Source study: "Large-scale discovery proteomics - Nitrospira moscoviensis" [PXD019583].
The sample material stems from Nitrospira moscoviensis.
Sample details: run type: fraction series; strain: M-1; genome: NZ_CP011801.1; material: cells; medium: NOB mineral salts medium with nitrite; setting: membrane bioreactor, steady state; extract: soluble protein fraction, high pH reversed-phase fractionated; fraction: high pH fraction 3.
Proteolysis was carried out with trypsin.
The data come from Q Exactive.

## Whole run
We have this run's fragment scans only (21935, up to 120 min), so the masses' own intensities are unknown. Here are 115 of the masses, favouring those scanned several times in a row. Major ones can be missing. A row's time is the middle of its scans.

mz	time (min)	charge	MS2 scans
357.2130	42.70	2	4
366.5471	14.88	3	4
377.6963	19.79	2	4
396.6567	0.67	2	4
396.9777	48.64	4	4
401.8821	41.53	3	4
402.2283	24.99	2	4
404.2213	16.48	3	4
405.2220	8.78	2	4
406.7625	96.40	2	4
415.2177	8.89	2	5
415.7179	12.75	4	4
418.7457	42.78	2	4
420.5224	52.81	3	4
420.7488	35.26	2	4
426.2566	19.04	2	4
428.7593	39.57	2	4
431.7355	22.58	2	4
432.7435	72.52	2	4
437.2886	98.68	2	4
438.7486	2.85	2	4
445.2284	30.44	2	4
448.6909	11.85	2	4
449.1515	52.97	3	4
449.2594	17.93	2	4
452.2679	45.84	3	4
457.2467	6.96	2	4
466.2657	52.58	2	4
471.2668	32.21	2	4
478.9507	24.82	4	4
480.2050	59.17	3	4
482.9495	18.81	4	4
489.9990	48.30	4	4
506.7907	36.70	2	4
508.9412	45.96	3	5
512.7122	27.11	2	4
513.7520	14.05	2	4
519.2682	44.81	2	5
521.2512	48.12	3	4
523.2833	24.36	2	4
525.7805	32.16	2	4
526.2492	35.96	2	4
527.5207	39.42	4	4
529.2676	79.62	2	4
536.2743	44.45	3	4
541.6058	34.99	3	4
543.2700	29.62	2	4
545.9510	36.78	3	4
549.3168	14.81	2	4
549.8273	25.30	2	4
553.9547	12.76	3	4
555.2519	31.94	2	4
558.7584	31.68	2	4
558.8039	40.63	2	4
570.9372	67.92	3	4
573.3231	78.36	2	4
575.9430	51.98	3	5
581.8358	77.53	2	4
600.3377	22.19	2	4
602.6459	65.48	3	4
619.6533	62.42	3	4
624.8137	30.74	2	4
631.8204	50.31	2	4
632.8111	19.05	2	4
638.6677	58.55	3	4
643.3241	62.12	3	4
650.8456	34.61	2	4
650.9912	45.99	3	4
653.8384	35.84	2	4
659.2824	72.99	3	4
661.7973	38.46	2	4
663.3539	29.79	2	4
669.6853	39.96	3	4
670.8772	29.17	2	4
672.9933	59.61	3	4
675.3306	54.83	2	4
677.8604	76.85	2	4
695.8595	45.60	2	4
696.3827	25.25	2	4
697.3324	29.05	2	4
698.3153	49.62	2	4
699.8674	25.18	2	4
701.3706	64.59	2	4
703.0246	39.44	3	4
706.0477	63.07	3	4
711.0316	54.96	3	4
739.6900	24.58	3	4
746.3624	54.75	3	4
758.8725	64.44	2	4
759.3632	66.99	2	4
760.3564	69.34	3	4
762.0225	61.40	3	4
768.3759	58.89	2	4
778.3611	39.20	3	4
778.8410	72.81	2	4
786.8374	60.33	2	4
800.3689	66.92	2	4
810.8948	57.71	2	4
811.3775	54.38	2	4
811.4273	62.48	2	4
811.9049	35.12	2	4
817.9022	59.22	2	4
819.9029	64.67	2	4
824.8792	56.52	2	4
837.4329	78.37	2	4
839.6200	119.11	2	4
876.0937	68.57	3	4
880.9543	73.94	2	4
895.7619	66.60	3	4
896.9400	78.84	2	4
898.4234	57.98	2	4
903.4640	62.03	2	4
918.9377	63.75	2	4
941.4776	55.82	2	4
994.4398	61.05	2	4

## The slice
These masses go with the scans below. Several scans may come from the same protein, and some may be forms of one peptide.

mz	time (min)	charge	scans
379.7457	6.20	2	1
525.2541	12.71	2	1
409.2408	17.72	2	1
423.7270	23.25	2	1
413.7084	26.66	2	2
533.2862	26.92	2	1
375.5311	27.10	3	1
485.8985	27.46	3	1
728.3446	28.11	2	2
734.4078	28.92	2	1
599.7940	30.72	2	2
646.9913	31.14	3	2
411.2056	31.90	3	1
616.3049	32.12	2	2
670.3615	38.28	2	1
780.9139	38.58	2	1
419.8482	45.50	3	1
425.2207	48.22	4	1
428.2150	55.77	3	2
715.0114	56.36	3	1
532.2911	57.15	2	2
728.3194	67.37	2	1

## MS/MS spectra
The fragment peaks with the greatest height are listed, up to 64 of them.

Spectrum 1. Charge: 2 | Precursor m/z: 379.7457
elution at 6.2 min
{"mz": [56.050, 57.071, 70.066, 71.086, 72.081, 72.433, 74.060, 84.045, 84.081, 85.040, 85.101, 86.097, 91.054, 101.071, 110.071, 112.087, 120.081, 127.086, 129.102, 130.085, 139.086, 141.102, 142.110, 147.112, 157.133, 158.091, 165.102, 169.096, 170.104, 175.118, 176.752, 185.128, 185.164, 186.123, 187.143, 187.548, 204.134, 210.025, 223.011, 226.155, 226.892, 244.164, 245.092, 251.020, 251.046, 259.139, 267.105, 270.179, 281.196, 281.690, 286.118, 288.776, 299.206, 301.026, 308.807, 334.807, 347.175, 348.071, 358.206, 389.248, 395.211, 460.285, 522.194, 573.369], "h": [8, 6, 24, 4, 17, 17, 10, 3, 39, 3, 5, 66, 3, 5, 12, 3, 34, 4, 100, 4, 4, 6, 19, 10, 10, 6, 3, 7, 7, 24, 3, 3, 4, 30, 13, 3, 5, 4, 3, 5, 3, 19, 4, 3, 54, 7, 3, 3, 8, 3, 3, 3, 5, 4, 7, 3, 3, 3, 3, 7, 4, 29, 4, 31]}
Peptide candidates: {"GKLAITR": 0.95}
Protein: OsmC family protein (NITMOv2_0455, A0A0K2G7D7)
Peak identities:
74.060 → imm(T)
84.081 → imm(K-NH3)
86.097 → imm(L/I)
112.087 → imm(R-NH3)
158.091 → y1-NH3
169.096 → b2-NH3
175.118 → y1
186.123 → b2
259.139 → y2-NH3
281.196 → b3-H2O
299.206 → b3
389.248 → y3
460.285 → y4
573.369 → y5

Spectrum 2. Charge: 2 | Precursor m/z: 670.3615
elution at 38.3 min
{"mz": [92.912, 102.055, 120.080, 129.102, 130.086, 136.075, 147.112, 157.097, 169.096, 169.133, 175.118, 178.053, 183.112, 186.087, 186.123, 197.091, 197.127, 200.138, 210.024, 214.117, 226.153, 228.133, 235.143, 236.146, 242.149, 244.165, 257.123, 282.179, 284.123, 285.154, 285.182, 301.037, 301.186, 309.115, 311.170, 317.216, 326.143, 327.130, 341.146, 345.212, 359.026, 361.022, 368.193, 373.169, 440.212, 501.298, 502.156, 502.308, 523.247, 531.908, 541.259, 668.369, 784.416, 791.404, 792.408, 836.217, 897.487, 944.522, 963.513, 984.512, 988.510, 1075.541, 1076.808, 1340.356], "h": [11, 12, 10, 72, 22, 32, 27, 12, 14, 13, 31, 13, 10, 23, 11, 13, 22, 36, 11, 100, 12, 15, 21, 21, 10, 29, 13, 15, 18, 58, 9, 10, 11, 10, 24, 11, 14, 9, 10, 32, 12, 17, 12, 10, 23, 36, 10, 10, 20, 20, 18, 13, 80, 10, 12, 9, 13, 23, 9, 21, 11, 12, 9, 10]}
Peptide candidates: {"VNAASLPADGVTPK": 0.99}
Protein: Uncharacterized protein (NITMOv2_1741, A0A0K2GB14)
Peak identities:
129.102 → y1-H2O
130.086 → y1-NH3
147.112 → y1
186.123 → a2
197.091 → b2-NH3
214.117 → b2
226.153 → y2-H2O
244.165 → y2
257.123 → int(NAA)
282.179 → int(LPA)
284.123 → int(PAD)
285.154 → b3
341.146 → int(PADG)
345.212 → y3
373.169 → int(DGVT)
440.212 → int(PADGV)
501.298 → y5
541.259 → int(PADGVT)
784.416 → y8

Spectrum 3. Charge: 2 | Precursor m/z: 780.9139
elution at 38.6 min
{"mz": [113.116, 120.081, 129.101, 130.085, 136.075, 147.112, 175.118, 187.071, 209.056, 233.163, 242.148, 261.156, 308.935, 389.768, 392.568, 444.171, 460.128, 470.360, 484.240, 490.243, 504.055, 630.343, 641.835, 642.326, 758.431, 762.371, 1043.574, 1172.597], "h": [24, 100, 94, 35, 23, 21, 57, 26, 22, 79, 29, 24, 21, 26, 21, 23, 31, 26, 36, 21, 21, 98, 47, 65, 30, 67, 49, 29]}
Peptide candidates: {"FLQEGEVKPLGSEK": 0.90}
Protein: Hydrogenase transcriptional regulatory protein (hoxA, A0A088N9I8)
Peak identities:
120.081 → imm(F)
129.101 → y1-H2O
130.085 → y1-NH3
147.112 → y1
187.071 → int(EG)
233.163 → a2
242.148 → int(LQ)
261.156 → b2
444.171 → int(QEGE)
630.343 → y6
641.835 → y12-H2O++
642.326 → y12-NH3++
758.431 → y7
1043.574 → y10
1172.597 → y11

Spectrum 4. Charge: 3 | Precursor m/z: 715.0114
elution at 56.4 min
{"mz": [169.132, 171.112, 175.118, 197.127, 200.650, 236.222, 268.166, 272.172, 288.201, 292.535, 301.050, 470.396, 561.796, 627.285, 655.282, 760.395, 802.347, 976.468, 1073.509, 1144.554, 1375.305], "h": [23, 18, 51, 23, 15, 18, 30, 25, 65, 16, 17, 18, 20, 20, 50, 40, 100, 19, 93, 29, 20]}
Peptide candidates: no peptide assigned

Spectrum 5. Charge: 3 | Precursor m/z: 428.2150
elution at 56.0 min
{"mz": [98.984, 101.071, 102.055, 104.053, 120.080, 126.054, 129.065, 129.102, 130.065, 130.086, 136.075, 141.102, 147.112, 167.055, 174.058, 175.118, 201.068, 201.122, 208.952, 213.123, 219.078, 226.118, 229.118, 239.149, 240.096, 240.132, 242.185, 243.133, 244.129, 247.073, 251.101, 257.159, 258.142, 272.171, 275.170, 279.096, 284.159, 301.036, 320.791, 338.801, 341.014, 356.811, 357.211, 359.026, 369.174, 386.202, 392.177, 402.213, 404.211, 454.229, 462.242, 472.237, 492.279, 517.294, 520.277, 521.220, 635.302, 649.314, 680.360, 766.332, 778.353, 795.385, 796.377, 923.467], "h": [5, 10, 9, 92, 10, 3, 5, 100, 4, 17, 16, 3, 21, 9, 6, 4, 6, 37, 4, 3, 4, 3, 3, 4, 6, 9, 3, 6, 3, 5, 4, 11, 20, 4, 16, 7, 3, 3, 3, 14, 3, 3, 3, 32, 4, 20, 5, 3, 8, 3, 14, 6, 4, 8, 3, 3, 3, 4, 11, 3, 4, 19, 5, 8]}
Peptide candidates: {"MDIKDYLEQK": 0.99}
Protein: Geranylgeranyl pyrophosphate synthase, chloroplastic (GGPS, A0A0K2G8U0)
Peak identities:
101.071 → imm(Q)
102.055 → imm(E)
104.053 → imm(M)
129.102 → y1-H2O
130.086 → y1-NH3
136.075 → imm(Y)
147.112 → y1
201.122 → int(DI-CO)
219.078 → a2
229.118 → int(DI)
242.185 → int(IK)
243.133 → int(LE)
244.129 → int(KD)
247.073 → b2
251.101 → int(DY-CO)
257.159 → y2-H2O
258.142 → y2-NH3
275.170 → y2
279.096 → int(DY)
357.211 → int(DIK)
386.202 → y3-H2O
392.177 → int(DYL)
404.211 → y3
462.242 → y7++
472.237 → int(DIKD)
517.294 → y4
520.277 → int(IKDY)
521.220 → int(DYLE)
680.360 → y5
766.332 → b6
778.353 → y6-NH3
795.385 → y6
923.467 → y7

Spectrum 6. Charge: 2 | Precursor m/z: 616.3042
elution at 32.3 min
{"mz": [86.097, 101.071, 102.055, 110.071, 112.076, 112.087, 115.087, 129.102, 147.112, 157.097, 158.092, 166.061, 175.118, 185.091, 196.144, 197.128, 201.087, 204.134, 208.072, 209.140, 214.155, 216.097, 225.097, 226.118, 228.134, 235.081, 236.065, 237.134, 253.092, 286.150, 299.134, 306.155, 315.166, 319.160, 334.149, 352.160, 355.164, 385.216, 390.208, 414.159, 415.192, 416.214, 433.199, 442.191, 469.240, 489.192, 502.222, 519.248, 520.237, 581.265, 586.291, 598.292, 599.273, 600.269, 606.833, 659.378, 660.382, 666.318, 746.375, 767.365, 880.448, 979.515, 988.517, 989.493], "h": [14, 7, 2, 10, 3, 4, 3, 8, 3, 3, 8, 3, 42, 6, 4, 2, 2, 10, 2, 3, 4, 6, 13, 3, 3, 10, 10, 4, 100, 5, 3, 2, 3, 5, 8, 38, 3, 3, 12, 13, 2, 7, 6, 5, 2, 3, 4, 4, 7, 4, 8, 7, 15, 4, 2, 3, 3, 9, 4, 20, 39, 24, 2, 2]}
Peptide candidates: {"DHVLTFEGGTR": 0.99}
Protein: OsmC family protein (NITMOv2_0455, A0A0K2G7D7)
Peak identities:
86.097 → imm(L/I)
102.055 → imm(E)
110.071 → imm(H)
112.087 → imm(R-NH3)
158.092 → y1-NH3
175.118 → y1
209.140 → int(HV-CO)
216.097 → int(GGT)
225.097 → a2
235.081 → b2-H2O
237.134 → int(HV)
253.092 → b2
334.149 → b3-H2O
352.160 → b3
390.208 → y4
502.222 → y5-NH3
519.248 → y5
666.318 → y6
767.365 → y7
880.448 → y8
979.515 → y9

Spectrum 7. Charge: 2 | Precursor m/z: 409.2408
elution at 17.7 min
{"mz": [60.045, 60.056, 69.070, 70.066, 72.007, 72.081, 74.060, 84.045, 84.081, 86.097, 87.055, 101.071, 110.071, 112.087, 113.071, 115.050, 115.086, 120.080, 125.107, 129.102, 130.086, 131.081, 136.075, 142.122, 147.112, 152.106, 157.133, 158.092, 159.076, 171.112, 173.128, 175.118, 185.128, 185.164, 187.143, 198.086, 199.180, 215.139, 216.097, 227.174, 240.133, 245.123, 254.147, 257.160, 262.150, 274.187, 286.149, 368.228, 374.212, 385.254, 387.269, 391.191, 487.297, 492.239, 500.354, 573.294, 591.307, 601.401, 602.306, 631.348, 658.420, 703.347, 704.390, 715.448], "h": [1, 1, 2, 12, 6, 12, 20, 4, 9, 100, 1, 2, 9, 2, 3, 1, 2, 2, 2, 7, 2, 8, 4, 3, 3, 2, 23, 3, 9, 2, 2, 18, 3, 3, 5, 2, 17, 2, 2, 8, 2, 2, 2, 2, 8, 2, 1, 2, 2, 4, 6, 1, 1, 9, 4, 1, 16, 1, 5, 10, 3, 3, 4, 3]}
Peptide candidates: {"ILVTESR": 0.99}
Protein: Hydrogenase transcriptional regulatory protein (hoxA, A0A088N9I8)
Peak identities:
60.045 → imm(S)
72.081 → imm(V)
74.060 → imm(T)
84.045 → imm(E-H2O)
86.097 → imm(L/I)
112.087 → imm(R-NH3)
158.092 → y1-NH3
175.118 → y1
199.180 → a2
227.174 → b2
245.123 → y2-NH3
262.150 → y2
391.191 → y3
492.239 → y4
573.294 → y5-H2O
591.307 → y5
704.390 → y6
Probable second peptide in the scan: TGGTIIVR [z=2] - b2 159.076, b3 216.097, y2 274.187, y3 387.269, y4 500.354, y5 601.401, y6 658.420

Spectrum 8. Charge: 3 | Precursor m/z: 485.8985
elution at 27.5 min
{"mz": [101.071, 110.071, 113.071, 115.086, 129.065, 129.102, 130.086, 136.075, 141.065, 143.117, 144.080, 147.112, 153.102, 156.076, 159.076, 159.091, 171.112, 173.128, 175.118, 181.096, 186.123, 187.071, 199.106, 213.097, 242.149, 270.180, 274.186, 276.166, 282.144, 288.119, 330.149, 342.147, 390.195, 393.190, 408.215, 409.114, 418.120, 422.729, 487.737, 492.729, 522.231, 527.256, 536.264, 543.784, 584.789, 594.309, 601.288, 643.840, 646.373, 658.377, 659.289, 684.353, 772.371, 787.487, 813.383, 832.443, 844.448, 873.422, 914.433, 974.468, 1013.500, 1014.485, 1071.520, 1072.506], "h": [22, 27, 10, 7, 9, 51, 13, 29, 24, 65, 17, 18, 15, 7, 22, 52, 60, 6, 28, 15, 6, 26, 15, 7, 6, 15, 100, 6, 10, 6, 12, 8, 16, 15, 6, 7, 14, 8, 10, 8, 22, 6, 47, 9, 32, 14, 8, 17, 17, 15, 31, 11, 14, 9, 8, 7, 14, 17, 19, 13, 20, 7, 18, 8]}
Peptide candidates: {"ADTPPTTLHESMR": 0.99}
Protein: Geranylgeranyl pyrophosphate synthase, chloroplastic (GGPS, A0A0K2G8U0)
Peak identities:
110.071 → imm(H)
159.076 → a2
175.118 → y1
187.071 → b2
288.119 → b3
330.149 → y5++
390.195 → y10+++
393.190 → y3
487.737 → y8++
522.231 → y4
527.256 → y9-H2O++
536.264 → y9++
584.789 → y10++
659.289 → y5
772.371 → y6
873.422 → y7
974.468 → y8
1071.520 → y9

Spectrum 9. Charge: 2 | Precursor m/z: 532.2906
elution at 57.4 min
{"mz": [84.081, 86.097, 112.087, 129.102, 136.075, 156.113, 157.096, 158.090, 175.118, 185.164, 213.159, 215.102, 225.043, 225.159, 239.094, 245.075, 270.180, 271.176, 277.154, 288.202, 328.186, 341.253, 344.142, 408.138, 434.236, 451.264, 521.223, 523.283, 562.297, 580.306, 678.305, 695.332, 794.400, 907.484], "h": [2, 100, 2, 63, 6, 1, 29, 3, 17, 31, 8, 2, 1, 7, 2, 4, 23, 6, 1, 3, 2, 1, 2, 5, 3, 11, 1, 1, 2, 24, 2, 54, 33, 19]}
Peptide candidates: {"GVLVDEYLR": 0.99}
Protein: Ferredoxin--NAD(+) reductase (NITMOv2_1384, A0A0K2GA10)
Peak identities:
86.097 → imm(L/I)
112.087 → imm(R-NH3)
129.102 → a2
136.075 → imm(Y)
157.096 → b2
158.090 → y1-NH3
175.118 → y1
185.164 → int(VL-CO)
213.159 → int(VL)
215.102 → int(VD)
245.075 → int(DE)
270.180 → b3
271.176 → y2-NH3
277.154 → int(YL)
288.202 → y2
328.186 → int(LVD)
344.142 → int(VDE)
408.138 → int(DEY)
434.236 → y3-NH3
451.264 → y3
521.223 → int(DEYL)
523.283 → parent-H2O++
562.297 → y4-H2O
580.306 → y4
678.305 → y5-NH3
695.332 → y5
794.400 → y6
907.484 → y7

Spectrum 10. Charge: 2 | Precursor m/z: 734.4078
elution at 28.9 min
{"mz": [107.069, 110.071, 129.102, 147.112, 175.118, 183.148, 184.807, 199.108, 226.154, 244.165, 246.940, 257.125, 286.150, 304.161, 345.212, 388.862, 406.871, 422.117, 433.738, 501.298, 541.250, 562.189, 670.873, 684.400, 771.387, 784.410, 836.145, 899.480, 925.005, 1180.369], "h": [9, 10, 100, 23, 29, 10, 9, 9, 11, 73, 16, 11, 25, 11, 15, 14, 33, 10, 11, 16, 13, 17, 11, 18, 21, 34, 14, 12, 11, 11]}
Compared with scan 2, this peptide measures about 128.09 Da heavier. The peaks in common include scan 2's y1, y2, y3, y5 and y8.
Peptide candidates: {"KVNAASLPADGVTPK": 0.90}
Protein: Uncharacterized protein (NITMOv2_1741, A0A0K2GB14)
Peak identities:
129.102 → y1-H2O
147.112 → y1
226.154 → y2-H2O
244.165 → y2
257.125 → int(NAA)
345.212 → y3
501.298 → y5
684.400 → b7
784.410 → y8

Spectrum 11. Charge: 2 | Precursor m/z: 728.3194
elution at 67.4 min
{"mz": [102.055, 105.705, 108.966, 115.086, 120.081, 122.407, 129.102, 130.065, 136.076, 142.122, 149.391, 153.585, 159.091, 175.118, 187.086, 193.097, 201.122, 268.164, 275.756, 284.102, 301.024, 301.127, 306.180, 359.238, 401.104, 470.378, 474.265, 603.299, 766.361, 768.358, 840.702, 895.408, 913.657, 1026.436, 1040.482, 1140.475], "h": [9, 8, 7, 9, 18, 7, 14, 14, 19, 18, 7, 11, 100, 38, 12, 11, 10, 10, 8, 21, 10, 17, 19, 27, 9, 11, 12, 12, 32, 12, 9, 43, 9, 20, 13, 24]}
Peptide candidates: no peptide assigned

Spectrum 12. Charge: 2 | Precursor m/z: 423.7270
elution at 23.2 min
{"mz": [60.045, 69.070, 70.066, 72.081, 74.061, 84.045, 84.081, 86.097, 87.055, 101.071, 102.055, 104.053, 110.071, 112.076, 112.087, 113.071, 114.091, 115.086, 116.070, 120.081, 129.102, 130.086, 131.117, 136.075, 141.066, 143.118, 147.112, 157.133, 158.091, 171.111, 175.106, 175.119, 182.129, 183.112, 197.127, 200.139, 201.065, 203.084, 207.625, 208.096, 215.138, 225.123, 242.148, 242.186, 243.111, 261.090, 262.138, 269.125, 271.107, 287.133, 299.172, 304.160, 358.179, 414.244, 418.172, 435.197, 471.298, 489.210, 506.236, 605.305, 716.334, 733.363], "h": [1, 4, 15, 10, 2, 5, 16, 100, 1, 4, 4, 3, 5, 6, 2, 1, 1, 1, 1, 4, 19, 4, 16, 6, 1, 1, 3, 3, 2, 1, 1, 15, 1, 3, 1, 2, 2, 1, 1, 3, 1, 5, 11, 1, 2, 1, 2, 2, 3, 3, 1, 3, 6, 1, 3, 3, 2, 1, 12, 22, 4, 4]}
Peptide candidates: {"IQVAMER": 0.99}
Protein: Ferredoxin--NAD(+) reductase (NITMOv2_1384, A0A0K2GA10)
Peak identities:
72.081 → imm(V)
84.045 → imm(E-H2O)
86.097 → imm(L/I)
101.071 → imm(Q)
102.055 → imm(E)
104.053 → imm(M)
112.087 → imm(R-NH3)
143.118 → int(VA-CO)
158.091 → y1-NH3
171.111 → int(VA)
175.119 → y1
203.084 → int(AM)
225.123 → b2-NH3
242.148 → b2
261.090 → int(ME)
287.133 → y2-NH3
299.172 → int(QVA)
304.160 → y2
358.179 → y6-H2O++
418.172 → y3-NH3
435.197 → y3
489.210 → y4-NH3
506.236 → y4
605.305 → y5
716.334 → y6-NH3
733.363 → y6

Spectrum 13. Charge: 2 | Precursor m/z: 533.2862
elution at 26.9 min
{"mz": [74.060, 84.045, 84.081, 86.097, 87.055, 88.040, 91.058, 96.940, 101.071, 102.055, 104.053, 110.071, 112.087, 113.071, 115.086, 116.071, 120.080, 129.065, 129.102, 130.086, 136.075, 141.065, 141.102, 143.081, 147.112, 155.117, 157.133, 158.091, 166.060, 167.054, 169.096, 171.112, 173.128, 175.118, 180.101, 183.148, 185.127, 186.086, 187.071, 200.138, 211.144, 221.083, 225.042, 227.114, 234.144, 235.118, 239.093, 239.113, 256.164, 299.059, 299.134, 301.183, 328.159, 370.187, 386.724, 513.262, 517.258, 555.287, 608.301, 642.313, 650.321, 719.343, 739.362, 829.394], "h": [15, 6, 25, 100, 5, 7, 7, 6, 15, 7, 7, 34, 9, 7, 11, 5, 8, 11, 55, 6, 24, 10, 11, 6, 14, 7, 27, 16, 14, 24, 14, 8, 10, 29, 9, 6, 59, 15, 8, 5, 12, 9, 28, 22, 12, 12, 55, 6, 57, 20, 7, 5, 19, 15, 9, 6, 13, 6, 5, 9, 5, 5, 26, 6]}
Peptide candidates: {"LAAAPSGGITHA": 0.99}
Protein: Hydrogenase transcriptional regulatory protein (hoxA, A0A088N9I8)
Peak identities:
74.060 → imm(T)
86.097 → imm(L/I)
110.071 → imm(H)
157.133 → a2
185.127 → b2
227.114 → y2
256.164 → b3
299.134 → int(PSGG)
328.159 → y3
370.187 → y8++
513.262 → int(PSGGIT)
555.287 → y6
642.313 → y7
739.362 → y8

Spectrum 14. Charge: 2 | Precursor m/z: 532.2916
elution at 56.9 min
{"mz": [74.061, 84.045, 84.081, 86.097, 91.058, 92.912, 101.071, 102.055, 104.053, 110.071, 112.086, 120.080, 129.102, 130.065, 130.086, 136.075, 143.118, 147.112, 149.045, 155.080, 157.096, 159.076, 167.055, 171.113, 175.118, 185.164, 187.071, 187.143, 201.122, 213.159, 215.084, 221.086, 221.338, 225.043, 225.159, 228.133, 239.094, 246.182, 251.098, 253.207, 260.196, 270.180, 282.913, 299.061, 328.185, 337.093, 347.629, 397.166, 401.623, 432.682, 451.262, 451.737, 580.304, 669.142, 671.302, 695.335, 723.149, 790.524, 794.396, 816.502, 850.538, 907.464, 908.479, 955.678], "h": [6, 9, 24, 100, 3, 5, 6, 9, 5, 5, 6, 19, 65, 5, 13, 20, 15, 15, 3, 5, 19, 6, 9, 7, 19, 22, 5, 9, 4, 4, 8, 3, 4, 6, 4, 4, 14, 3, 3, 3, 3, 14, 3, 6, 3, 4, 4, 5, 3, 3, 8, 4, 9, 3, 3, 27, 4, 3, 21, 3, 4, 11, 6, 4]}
Same precursor as scan 9 and at about the same time. Shared peaks include that scan's b2, b3, y1, y3, y4, y5 and y6.
Peptide candidates: {"GVLVDEYLR": 0.99}
Protein: Ferredoxin--NAD(+) reductase (NITMOv2_1384, A0A0K2GA10)
Peak identities:
84.045 → imm(E-H2O)
86.097 → imm(L/I)
102.055 → imm(E)
112.086 → imm(R-NH3)
129.102 → a2
136.075 → imm(Y)
157.096 → b2
175.118 → y1
185.164 → int(VL-CO)
213.159 → int(VL)
270.180 → b3
328.185 → int(LVD)
451.262 → y3
580.304 → y4
695.335 → y5
794.396 → y6

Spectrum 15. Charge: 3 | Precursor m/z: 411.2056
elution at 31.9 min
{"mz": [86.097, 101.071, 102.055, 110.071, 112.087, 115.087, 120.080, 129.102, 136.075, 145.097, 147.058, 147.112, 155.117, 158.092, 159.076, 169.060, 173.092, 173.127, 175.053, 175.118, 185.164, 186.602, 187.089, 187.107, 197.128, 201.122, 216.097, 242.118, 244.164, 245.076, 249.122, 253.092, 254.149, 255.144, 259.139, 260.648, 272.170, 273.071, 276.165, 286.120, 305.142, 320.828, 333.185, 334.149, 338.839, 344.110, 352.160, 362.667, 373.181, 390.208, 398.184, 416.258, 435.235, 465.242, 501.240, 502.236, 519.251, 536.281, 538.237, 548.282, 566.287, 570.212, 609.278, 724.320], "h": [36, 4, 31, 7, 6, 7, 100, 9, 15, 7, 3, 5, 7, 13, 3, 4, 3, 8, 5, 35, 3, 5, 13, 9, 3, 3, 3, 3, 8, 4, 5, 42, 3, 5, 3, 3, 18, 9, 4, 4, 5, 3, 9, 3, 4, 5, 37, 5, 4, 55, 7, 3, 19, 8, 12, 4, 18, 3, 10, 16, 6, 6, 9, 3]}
The same neutral mass as scan 6, at another charge and at about the same time. Shared peaks include scan 6's b2, b3, y1, y4 and y5.
Peptide candidates: {"DHVLTFEGGTR": 0.99}
Protein: OsmC family protein (NITMOv2_0455, A0A0K2G7D7)
Peak identities:
86.097 → imm(L/I)
102.055 → imm(E)
110.071 → imm(H)
112.087 → imm(R-NH3)
120.080 → imm(F)
158.092 → y1-NH3
159.076 → int(GT)
175.118 → y1
186.602 → y4-H2O++
216.097 → int(GGT)
249.122 → int(TF)
253.092 → b2
259.139 → y2-NH3
276.165 → y2
333.185 → y3
334.149 → b3-H2O
352.160 → b3
373.181 → y4-NH3
390.208 → y4
465.242 → b4
501.240 → y5-H2O
519.251 → y5
548.282 → b5-H2O
566.287 → b5

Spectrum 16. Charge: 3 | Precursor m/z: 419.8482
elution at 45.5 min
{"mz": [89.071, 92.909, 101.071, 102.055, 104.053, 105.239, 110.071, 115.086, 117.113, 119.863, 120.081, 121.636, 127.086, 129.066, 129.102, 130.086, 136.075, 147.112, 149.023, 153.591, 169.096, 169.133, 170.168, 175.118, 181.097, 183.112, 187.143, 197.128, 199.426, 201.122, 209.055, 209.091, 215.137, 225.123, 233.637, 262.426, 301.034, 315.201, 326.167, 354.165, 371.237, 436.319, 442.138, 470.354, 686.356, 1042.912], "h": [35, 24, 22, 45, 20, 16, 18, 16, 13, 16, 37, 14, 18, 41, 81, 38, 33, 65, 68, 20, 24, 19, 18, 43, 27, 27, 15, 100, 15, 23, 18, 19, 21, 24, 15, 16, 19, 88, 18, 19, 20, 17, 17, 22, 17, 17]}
Peptide candidates: unidentified

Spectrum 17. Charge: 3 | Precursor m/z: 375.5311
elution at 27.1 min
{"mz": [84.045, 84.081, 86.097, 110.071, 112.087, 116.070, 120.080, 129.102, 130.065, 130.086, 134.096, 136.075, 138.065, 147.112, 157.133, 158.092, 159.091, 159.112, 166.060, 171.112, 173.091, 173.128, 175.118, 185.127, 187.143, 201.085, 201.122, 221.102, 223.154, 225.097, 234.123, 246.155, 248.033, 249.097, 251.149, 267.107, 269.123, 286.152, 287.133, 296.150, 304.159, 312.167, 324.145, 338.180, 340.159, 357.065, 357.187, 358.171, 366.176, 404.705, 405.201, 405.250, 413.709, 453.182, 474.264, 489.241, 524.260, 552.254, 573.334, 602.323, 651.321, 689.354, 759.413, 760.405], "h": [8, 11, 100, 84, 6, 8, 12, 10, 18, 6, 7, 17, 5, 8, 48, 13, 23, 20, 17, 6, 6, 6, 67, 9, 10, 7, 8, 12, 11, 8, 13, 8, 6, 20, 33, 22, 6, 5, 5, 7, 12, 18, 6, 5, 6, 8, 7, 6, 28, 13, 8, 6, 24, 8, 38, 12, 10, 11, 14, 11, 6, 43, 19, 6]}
Peptide candidates: {"VEHWVVAER": 0.99}
Protein: Ferredoxin--NAD(+) reductase (NITMOv2_1384, A0A0K2GA10)
Peak identities:
84.045 → imm(E-H2O)
110.071 → imm(H)
112.087 → imm(R-NH3)
158.092 → y1-NH3
159.091 → imm(W)
175.118 → y1
201.122 → a2
286.152 → y2-H2O
287.133 → y2-NH3
304.159 → y2
338.180 → a3
357.187 → y3-H2O
358.171 → y3-NH3
366.176 → b3
474.264 → y4
524.260 → a4
552.254 → b4
573.334 → y5
651.321 → b5
759.413 → y6

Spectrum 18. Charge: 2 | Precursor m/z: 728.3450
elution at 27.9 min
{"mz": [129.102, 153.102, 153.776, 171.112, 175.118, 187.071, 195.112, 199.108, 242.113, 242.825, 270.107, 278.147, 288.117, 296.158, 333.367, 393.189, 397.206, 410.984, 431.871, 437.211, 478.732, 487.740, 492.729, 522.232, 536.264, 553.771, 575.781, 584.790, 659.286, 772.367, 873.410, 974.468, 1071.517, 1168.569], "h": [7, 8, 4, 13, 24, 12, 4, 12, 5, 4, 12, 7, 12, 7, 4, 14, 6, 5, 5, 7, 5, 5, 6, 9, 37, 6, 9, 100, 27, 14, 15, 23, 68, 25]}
The same neutral mass as scan 8, in a different charge state and at about the same time. Recurring here: that scan's y5, y6, y7, y8, y8++, y9, y9++ and y10++.
Peptide candidates: {"ADTPPTTLHESMR": 0.99}
Protein: Geranylgeranyl pyrophosphate synthase, chloroplastic (GGPS, A0A0K2G8U0)
Peak identities:
171.112 → int(TP-CO)
175.118 → y1
187.071 → b2
195.112 → int(PP)
199.108 → int(TP)
270.107 → b3-H2O
278.147 → int(TPP-H2O)
288.117 → b3
296.158 → int(TPP)
393.189 → y3
397.206 → int(TPPT)
437.211 → y7++
478.732 → y8-H2O++
487.740 → y8++
522.232 → y4
536.264 → y9++
584.790 → y10++
659.286 → y5
772.367 → y6
873.410 → y7
974.468 → y8
1071.517 → y9
1168.569 → y10

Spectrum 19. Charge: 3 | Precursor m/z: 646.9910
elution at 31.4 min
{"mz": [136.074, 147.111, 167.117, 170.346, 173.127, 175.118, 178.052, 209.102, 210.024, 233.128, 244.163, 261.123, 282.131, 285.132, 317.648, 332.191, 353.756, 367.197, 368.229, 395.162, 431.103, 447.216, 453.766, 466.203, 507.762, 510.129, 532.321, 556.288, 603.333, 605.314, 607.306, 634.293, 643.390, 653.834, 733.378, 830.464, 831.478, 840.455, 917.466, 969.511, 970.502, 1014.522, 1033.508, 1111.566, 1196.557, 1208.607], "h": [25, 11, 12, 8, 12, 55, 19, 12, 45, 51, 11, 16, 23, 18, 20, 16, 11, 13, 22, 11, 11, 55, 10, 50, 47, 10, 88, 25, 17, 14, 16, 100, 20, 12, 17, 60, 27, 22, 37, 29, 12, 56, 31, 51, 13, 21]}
Peptide candidates: {"HADAAPAPPPPPSPSTTATR": 0.99}
Protein: SHOCT domain-containing protein (NITMOv2_0796, A0A0K2G8D0)
Peak identities:
175.118 → y1
209.102 → b2
282.131 → b6++
317.648 → b7++
367.197 → y7++
395.162 → b4
466.203 → b5
507.762 → y10++
556.288 → y11++
634.293 → b7
733.378 → y7
917.466 → y9
1014.522 → y10
1111.566 → y11
1208.607 → y12

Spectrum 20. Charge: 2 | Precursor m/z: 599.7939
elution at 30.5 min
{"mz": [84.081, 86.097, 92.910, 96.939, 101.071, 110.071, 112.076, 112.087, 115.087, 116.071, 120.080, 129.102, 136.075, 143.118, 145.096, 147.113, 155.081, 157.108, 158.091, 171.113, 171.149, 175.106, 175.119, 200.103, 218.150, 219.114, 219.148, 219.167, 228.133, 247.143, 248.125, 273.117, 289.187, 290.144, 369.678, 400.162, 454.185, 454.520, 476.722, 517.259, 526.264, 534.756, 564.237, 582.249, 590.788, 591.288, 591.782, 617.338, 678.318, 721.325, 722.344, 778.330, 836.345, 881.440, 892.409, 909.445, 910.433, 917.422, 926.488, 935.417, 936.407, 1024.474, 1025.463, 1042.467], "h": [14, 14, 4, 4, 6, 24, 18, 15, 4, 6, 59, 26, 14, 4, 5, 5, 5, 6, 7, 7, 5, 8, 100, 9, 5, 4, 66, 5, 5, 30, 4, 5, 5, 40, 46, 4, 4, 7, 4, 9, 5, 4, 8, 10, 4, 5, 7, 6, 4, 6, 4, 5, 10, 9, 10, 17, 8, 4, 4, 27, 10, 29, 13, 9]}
Peptide candidates: {"FVVDRYEDR": 0.99}
Protein: OsmC family protein (NITMOv2_0455, A0A0K2G7D7)
Peak identities:
112.087 → imm(R-NH3)
120.080 → imm(F)
136.075 → imm(Y)
157.108 → y1-H2O
158.091 → y1-NH3
175.119 → y1
219.148 → a2
247.143 → b2
273.117 → y2-NH3
290.144 → y2
369.678 → y5++
476.722 → y7++
517.259 → y8-H2O++
526.264 → y8++
564.237 → y4-H2O
582.249 → y4
590.788 → parent-H2O++
591.288 → parent-H2O++ isotope
617.338 → b5
721.325 → y5-NH3
836.345 → y6-NH3
892.409 → b7-NH3
909.445 → b7
935.417 → y7-NH3
1024.474 → b8

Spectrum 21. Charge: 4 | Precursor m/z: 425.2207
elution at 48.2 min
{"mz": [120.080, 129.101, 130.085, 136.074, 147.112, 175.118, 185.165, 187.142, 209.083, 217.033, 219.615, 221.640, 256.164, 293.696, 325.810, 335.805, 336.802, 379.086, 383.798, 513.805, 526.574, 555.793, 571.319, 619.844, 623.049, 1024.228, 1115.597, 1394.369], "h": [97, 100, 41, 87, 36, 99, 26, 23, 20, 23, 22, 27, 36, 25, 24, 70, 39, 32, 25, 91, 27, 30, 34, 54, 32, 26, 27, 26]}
Peptide candidates: no reliable match

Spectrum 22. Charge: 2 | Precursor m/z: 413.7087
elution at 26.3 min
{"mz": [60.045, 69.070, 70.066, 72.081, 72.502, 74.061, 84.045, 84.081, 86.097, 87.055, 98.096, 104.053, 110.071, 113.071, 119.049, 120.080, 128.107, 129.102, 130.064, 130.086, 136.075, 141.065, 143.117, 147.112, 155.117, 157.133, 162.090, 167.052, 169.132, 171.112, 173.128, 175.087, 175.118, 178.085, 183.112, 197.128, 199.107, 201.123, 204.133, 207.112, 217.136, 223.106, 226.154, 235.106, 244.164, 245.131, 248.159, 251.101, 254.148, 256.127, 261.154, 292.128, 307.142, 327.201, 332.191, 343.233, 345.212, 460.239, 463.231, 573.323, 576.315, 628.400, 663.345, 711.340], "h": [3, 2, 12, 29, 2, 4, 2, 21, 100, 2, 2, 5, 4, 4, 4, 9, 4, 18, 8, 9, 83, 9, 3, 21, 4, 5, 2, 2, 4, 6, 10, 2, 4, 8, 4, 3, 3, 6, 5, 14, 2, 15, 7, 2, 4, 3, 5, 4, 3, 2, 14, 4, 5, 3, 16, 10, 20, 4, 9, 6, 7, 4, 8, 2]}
Peptide candidates: {"YSLMAGGK": 0.99}
Protein: Geranylgeranyl pyrophosphate synthase, chloroplastic (GGPS, A0A0K2G8U0)
Peak identities:
60.045 → imm(S)
84.081 → imm(K-NH3)
86.097 → imm(L/I)
104.053 → imm(M)
129.102 → y1-H2O
130.086 → y1-NH3
136.075 → imm(Y)
147.112 → y1
173.128 → int(SL-CO)
183.112 → int(SL-H2O)
201.123 → int(SL)
204.133 → y2
217.136 → int(LM-CO)
223.106 → a2
245.131 → int(LM)
251.101 → b2
261.154 → y3
332.191 → y4
463.231 → y5
576.315 → y6
663.345 → y7

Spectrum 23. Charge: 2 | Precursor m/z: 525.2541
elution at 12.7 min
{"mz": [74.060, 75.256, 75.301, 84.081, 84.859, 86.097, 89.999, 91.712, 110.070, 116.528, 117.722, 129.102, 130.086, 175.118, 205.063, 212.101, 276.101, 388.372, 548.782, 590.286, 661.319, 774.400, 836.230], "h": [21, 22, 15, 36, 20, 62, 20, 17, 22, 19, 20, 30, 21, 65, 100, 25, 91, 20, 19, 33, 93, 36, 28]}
Peptide candidates: {"M[Oxidation]GAIAAGATDR": 0.99}
Protein: Geranylgeranyl pyrophosphate synthase, chloroplastic (GGPS, A0A0K2G8U0)
Peak identities:
74.060 → imm(T)
86.097 → imm(L/I)
175.118 → y1
205.063 → b2
212.101 → b3-CH4SO
276.101 → b3
590.286 → y6
661.319 → y7
774.400 → y8

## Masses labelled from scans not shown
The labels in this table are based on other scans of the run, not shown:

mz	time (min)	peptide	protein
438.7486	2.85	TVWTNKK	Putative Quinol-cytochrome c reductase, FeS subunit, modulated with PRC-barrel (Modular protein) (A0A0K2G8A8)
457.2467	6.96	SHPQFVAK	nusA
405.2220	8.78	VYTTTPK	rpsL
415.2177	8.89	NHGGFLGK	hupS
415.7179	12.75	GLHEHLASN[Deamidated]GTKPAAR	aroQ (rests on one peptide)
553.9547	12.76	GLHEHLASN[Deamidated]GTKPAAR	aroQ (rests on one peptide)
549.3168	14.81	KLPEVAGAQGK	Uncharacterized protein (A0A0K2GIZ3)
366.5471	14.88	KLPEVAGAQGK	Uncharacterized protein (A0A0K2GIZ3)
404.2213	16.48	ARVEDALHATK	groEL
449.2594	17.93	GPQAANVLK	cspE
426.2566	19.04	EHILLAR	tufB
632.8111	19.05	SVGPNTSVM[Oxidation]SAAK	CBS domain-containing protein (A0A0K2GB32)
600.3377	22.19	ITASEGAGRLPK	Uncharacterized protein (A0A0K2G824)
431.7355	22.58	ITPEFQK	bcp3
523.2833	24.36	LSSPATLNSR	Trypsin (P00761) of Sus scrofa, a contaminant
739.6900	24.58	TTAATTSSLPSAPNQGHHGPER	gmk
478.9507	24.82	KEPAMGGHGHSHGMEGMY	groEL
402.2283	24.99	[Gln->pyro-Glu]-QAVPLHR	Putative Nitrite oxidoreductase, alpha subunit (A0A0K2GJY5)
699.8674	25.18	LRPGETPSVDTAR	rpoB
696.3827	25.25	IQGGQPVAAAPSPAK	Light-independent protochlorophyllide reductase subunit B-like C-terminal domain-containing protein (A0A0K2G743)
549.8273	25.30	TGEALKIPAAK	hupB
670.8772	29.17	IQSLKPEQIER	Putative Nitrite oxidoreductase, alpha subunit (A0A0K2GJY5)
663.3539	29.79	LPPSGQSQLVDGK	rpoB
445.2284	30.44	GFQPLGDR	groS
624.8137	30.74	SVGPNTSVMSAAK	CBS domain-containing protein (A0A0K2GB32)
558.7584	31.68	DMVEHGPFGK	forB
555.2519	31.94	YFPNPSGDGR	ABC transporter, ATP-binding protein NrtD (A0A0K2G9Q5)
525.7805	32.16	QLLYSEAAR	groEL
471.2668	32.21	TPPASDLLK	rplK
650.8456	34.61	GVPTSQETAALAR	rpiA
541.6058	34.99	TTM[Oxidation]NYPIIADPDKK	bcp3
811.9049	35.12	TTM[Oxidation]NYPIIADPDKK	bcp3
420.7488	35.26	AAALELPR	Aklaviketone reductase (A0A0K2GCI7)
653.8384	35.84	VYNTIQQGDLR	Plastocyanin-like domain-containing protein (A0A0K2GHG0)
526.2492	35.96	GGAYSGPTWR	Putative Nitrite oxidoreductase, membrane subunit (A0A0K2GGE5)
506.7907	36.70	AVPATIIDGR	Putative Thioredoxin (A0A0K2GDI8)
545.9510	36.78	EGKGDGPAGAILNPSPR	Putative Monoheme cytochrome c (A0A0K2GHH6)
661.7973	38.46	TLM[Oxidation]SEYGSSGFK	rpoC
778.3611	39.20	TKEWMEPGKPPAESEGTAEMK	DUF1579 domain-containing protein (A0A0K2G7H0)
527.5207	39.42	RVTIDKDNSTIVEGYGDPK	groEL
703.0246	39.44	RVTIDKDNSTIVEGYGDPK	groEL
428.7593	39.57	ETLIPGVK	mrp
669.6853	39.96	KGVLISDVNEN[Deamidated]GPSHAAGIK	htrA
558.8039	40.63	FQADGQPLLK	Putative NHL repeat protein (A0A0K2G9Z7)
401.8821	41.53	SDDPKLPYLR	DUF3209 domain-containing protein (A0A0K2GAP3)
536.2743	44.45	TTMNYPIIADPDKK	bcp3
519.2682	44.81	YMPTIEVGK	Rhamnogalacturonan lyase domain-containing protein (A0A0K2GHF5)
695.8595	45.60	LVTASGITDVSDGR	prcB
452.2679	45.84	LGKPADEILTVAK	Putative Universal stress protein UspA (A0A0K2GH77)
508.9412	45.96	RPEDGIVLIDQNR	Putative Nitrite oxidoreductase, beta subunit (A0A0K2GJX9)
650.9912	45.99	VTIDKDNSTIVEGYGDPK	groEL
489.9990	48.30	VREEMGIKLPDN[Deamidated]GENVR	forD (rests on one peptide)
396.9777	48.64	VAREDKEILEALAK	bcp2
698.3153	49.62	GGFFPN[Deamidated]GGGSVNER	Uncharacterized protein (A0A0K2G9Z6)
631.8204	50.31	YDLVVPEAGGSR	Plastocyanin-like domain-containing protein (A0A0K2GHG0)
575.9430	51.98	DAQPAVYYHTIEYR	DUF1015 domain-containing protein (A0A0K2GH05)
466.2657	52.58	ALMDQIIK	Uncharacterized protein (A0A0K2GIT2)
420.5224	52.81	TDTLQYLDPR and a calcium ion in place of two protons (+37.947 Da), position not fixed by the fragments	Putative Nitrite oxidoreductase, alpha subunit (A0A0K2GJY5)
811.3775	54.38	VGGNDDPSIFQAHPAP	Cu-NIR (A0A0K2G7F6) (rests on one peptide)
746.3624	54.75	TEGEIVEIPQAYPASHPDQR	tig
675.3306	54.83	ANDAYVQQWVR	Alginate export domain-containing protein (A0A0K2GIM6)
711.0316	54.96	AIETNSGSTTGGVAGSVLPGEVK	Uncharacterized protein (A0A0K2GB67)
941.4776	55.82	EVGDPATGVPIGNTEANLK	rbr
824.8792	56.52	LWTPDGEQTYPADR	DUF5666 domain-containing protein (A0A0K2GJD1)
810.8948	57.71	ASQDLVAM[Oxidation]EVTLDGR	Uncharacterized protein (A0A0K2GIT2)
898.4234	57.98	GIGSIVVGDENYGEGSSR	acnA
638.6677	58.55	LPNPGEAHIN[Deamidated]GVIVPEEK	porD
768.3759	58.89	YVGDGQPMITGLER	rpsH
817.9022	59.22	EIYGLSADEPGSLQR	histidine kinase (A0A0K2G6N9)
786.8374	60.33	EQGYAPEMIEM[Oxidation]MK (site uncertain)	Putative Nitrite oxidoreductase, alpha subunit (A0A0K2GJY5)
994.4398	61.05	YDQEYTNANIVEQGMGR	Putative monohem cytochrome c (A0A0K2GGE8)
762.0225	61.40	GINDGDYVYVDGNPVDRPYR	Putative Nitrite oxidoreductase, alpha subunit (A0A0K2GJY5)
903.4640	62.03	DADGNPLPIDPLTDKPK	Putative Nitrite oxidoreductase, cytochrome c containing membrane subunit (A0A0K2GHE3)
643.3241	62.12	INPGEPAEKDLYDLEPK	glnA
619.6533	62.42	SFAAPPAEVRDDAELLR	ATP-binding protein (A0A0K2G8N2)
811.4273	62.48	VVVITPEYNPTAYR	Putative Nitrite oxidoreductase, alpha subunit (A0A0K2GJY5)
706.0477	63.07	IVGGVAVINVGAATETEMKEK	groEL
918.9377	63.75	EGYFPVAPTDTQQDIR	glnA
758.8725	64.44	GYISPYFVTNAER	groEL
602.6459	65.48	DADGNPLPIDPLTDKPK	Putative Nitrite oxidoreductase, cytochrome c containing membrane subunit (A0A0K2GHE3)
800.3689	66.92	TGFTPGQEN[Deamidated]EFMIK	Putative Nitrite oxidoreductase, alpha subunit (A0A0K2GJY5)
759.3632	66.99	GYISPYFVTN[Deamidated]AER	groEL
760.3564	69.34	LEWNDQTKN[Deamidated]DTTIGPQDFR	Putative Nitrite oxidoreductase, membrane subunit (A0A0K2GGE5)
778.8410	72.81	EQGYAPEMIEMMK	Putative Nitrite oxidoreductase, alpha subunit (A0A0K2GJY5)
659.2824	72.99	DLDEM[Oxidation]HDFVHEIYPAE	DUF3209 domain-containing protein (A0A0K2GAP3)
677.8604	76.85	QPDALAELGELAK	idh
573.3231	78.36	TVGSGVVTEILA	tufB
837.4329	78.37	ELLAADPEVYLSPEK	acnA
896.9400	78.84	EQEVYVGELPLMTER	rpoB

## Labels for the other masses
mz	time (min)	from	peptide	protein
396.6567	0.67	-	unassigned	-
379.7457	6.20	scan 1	GKLAITR	OsmC family protein (A0A0K2G7D7)
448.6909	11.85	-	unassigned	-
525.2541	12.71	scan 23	M[Oxidation]GAIAAGATDR	GGPS
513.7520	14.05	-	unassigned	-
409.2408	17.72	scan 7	ILVTESR	hoxA
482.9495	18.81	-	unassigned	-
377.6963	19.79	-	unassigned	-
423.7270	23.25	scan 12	IQVAMER	Ferredoxin--NAD(+) reductase (A0A0K2GA10)
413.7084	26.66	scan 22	YSLMAGGK	GGPS
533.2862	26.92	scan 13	LAAAPSGGITHA	hoxA
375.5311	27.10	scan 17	VEHWVVAER	Ferredoxin--NAD(+) reductase (A0A0K2GA10)
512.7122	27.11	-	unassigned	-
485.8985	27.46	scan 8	ADTPPTTLHESMR	GGPS
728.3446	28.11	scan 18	ADTPPTTLHESMR	GGPS
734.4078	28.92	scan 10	KVNAASLPADGVTPK	Uncharacterized protein (A0A0K2GB14)
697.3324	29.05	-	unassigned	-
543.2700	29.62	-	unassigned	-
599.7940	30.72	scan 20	FVVDRYEDR	OsmC family protein (A0A0K2G7D7)
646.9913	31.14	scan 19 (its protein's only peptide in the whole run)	HADAAPAPPPPPSPSTTATR	SHOCT domain-containing protein (A0A0K2G8D0) (rests on one peptide)
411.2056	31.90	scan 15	DHVLTFEGGTR	OsmC family protein (A0A0K2G7D7)
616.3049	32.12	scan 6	DHVLTFEGGTR	OsmC family protein (A0A0K2G7D7)
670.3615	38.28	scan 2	VNAASLPADGVTPK	Uncharacterized protein (A0A0K2GB14)
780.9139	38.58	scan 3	FLQEGEVKPLGSEK	hoxA
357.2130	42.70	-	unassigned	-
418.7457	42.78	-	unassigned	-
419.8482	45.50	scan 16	unassigned	-
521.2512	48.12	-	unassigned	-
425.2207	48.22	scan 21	unassigned	-
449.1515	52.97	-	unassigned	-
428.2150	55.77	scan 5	MDIKDYLEQK	GGPS
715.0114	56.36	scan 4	unassigned	-
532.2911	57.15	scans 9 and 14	GVLVDEYLR	Ferredoxin--NAD(+) reductase (A0A0K2GA10)
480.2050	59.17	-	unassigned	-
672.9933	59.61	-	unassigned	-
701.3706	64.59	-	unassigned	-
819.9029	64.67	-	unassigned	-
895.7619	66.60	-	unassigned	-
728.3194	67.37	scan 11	unassigned	-
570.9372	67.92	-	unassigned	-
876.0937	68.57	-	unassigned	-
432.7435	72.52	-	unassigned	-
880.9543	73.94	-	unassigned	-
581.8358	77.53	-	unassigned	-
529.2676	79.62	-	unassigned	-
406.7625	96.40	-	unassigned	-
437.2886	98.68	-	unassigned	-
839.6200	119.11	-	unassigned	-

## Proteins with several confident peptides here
- Scans 1, 6, 15 and 20: 3 peptides of OsmC family protein (NITMOv2_0455, A0A0K2G7D7). These scans cover residues 25-35, 78-86 and 97-103 of its 148 residues.
- Scans 2 and 10: 2 peptides of Uncharacterized protein (NITMOv2_1741, A0A0K2GB14). These scans cover residues 150-164 of its 186 residues.
- Scans 3, 7 and 13: 3 peptides of Hydrogenase transcriptional regulatory protein (hoxA, A0A088N9I8). These scans cover residues 81-87, 280-293 and 479-490 of its 490 residues.
- Scans 5, 8, 18, 22 and 23: 4 peptides of Geranylgeranyl pyrophosphate synthase, chloroplastic (GGPS, A0A0K2G8U0). These scans cover residues 1-10, 25-45 and 194-204 of its 297 residues.
- Scans 9, 12, 14 and 17: 3 peptides of Ferredoxin--NAD(+) reductase (NITMOv2_1384, A0A0K2GA10). These scans cover residues 379-387, 413-421 and 500-506 of its 519 residues.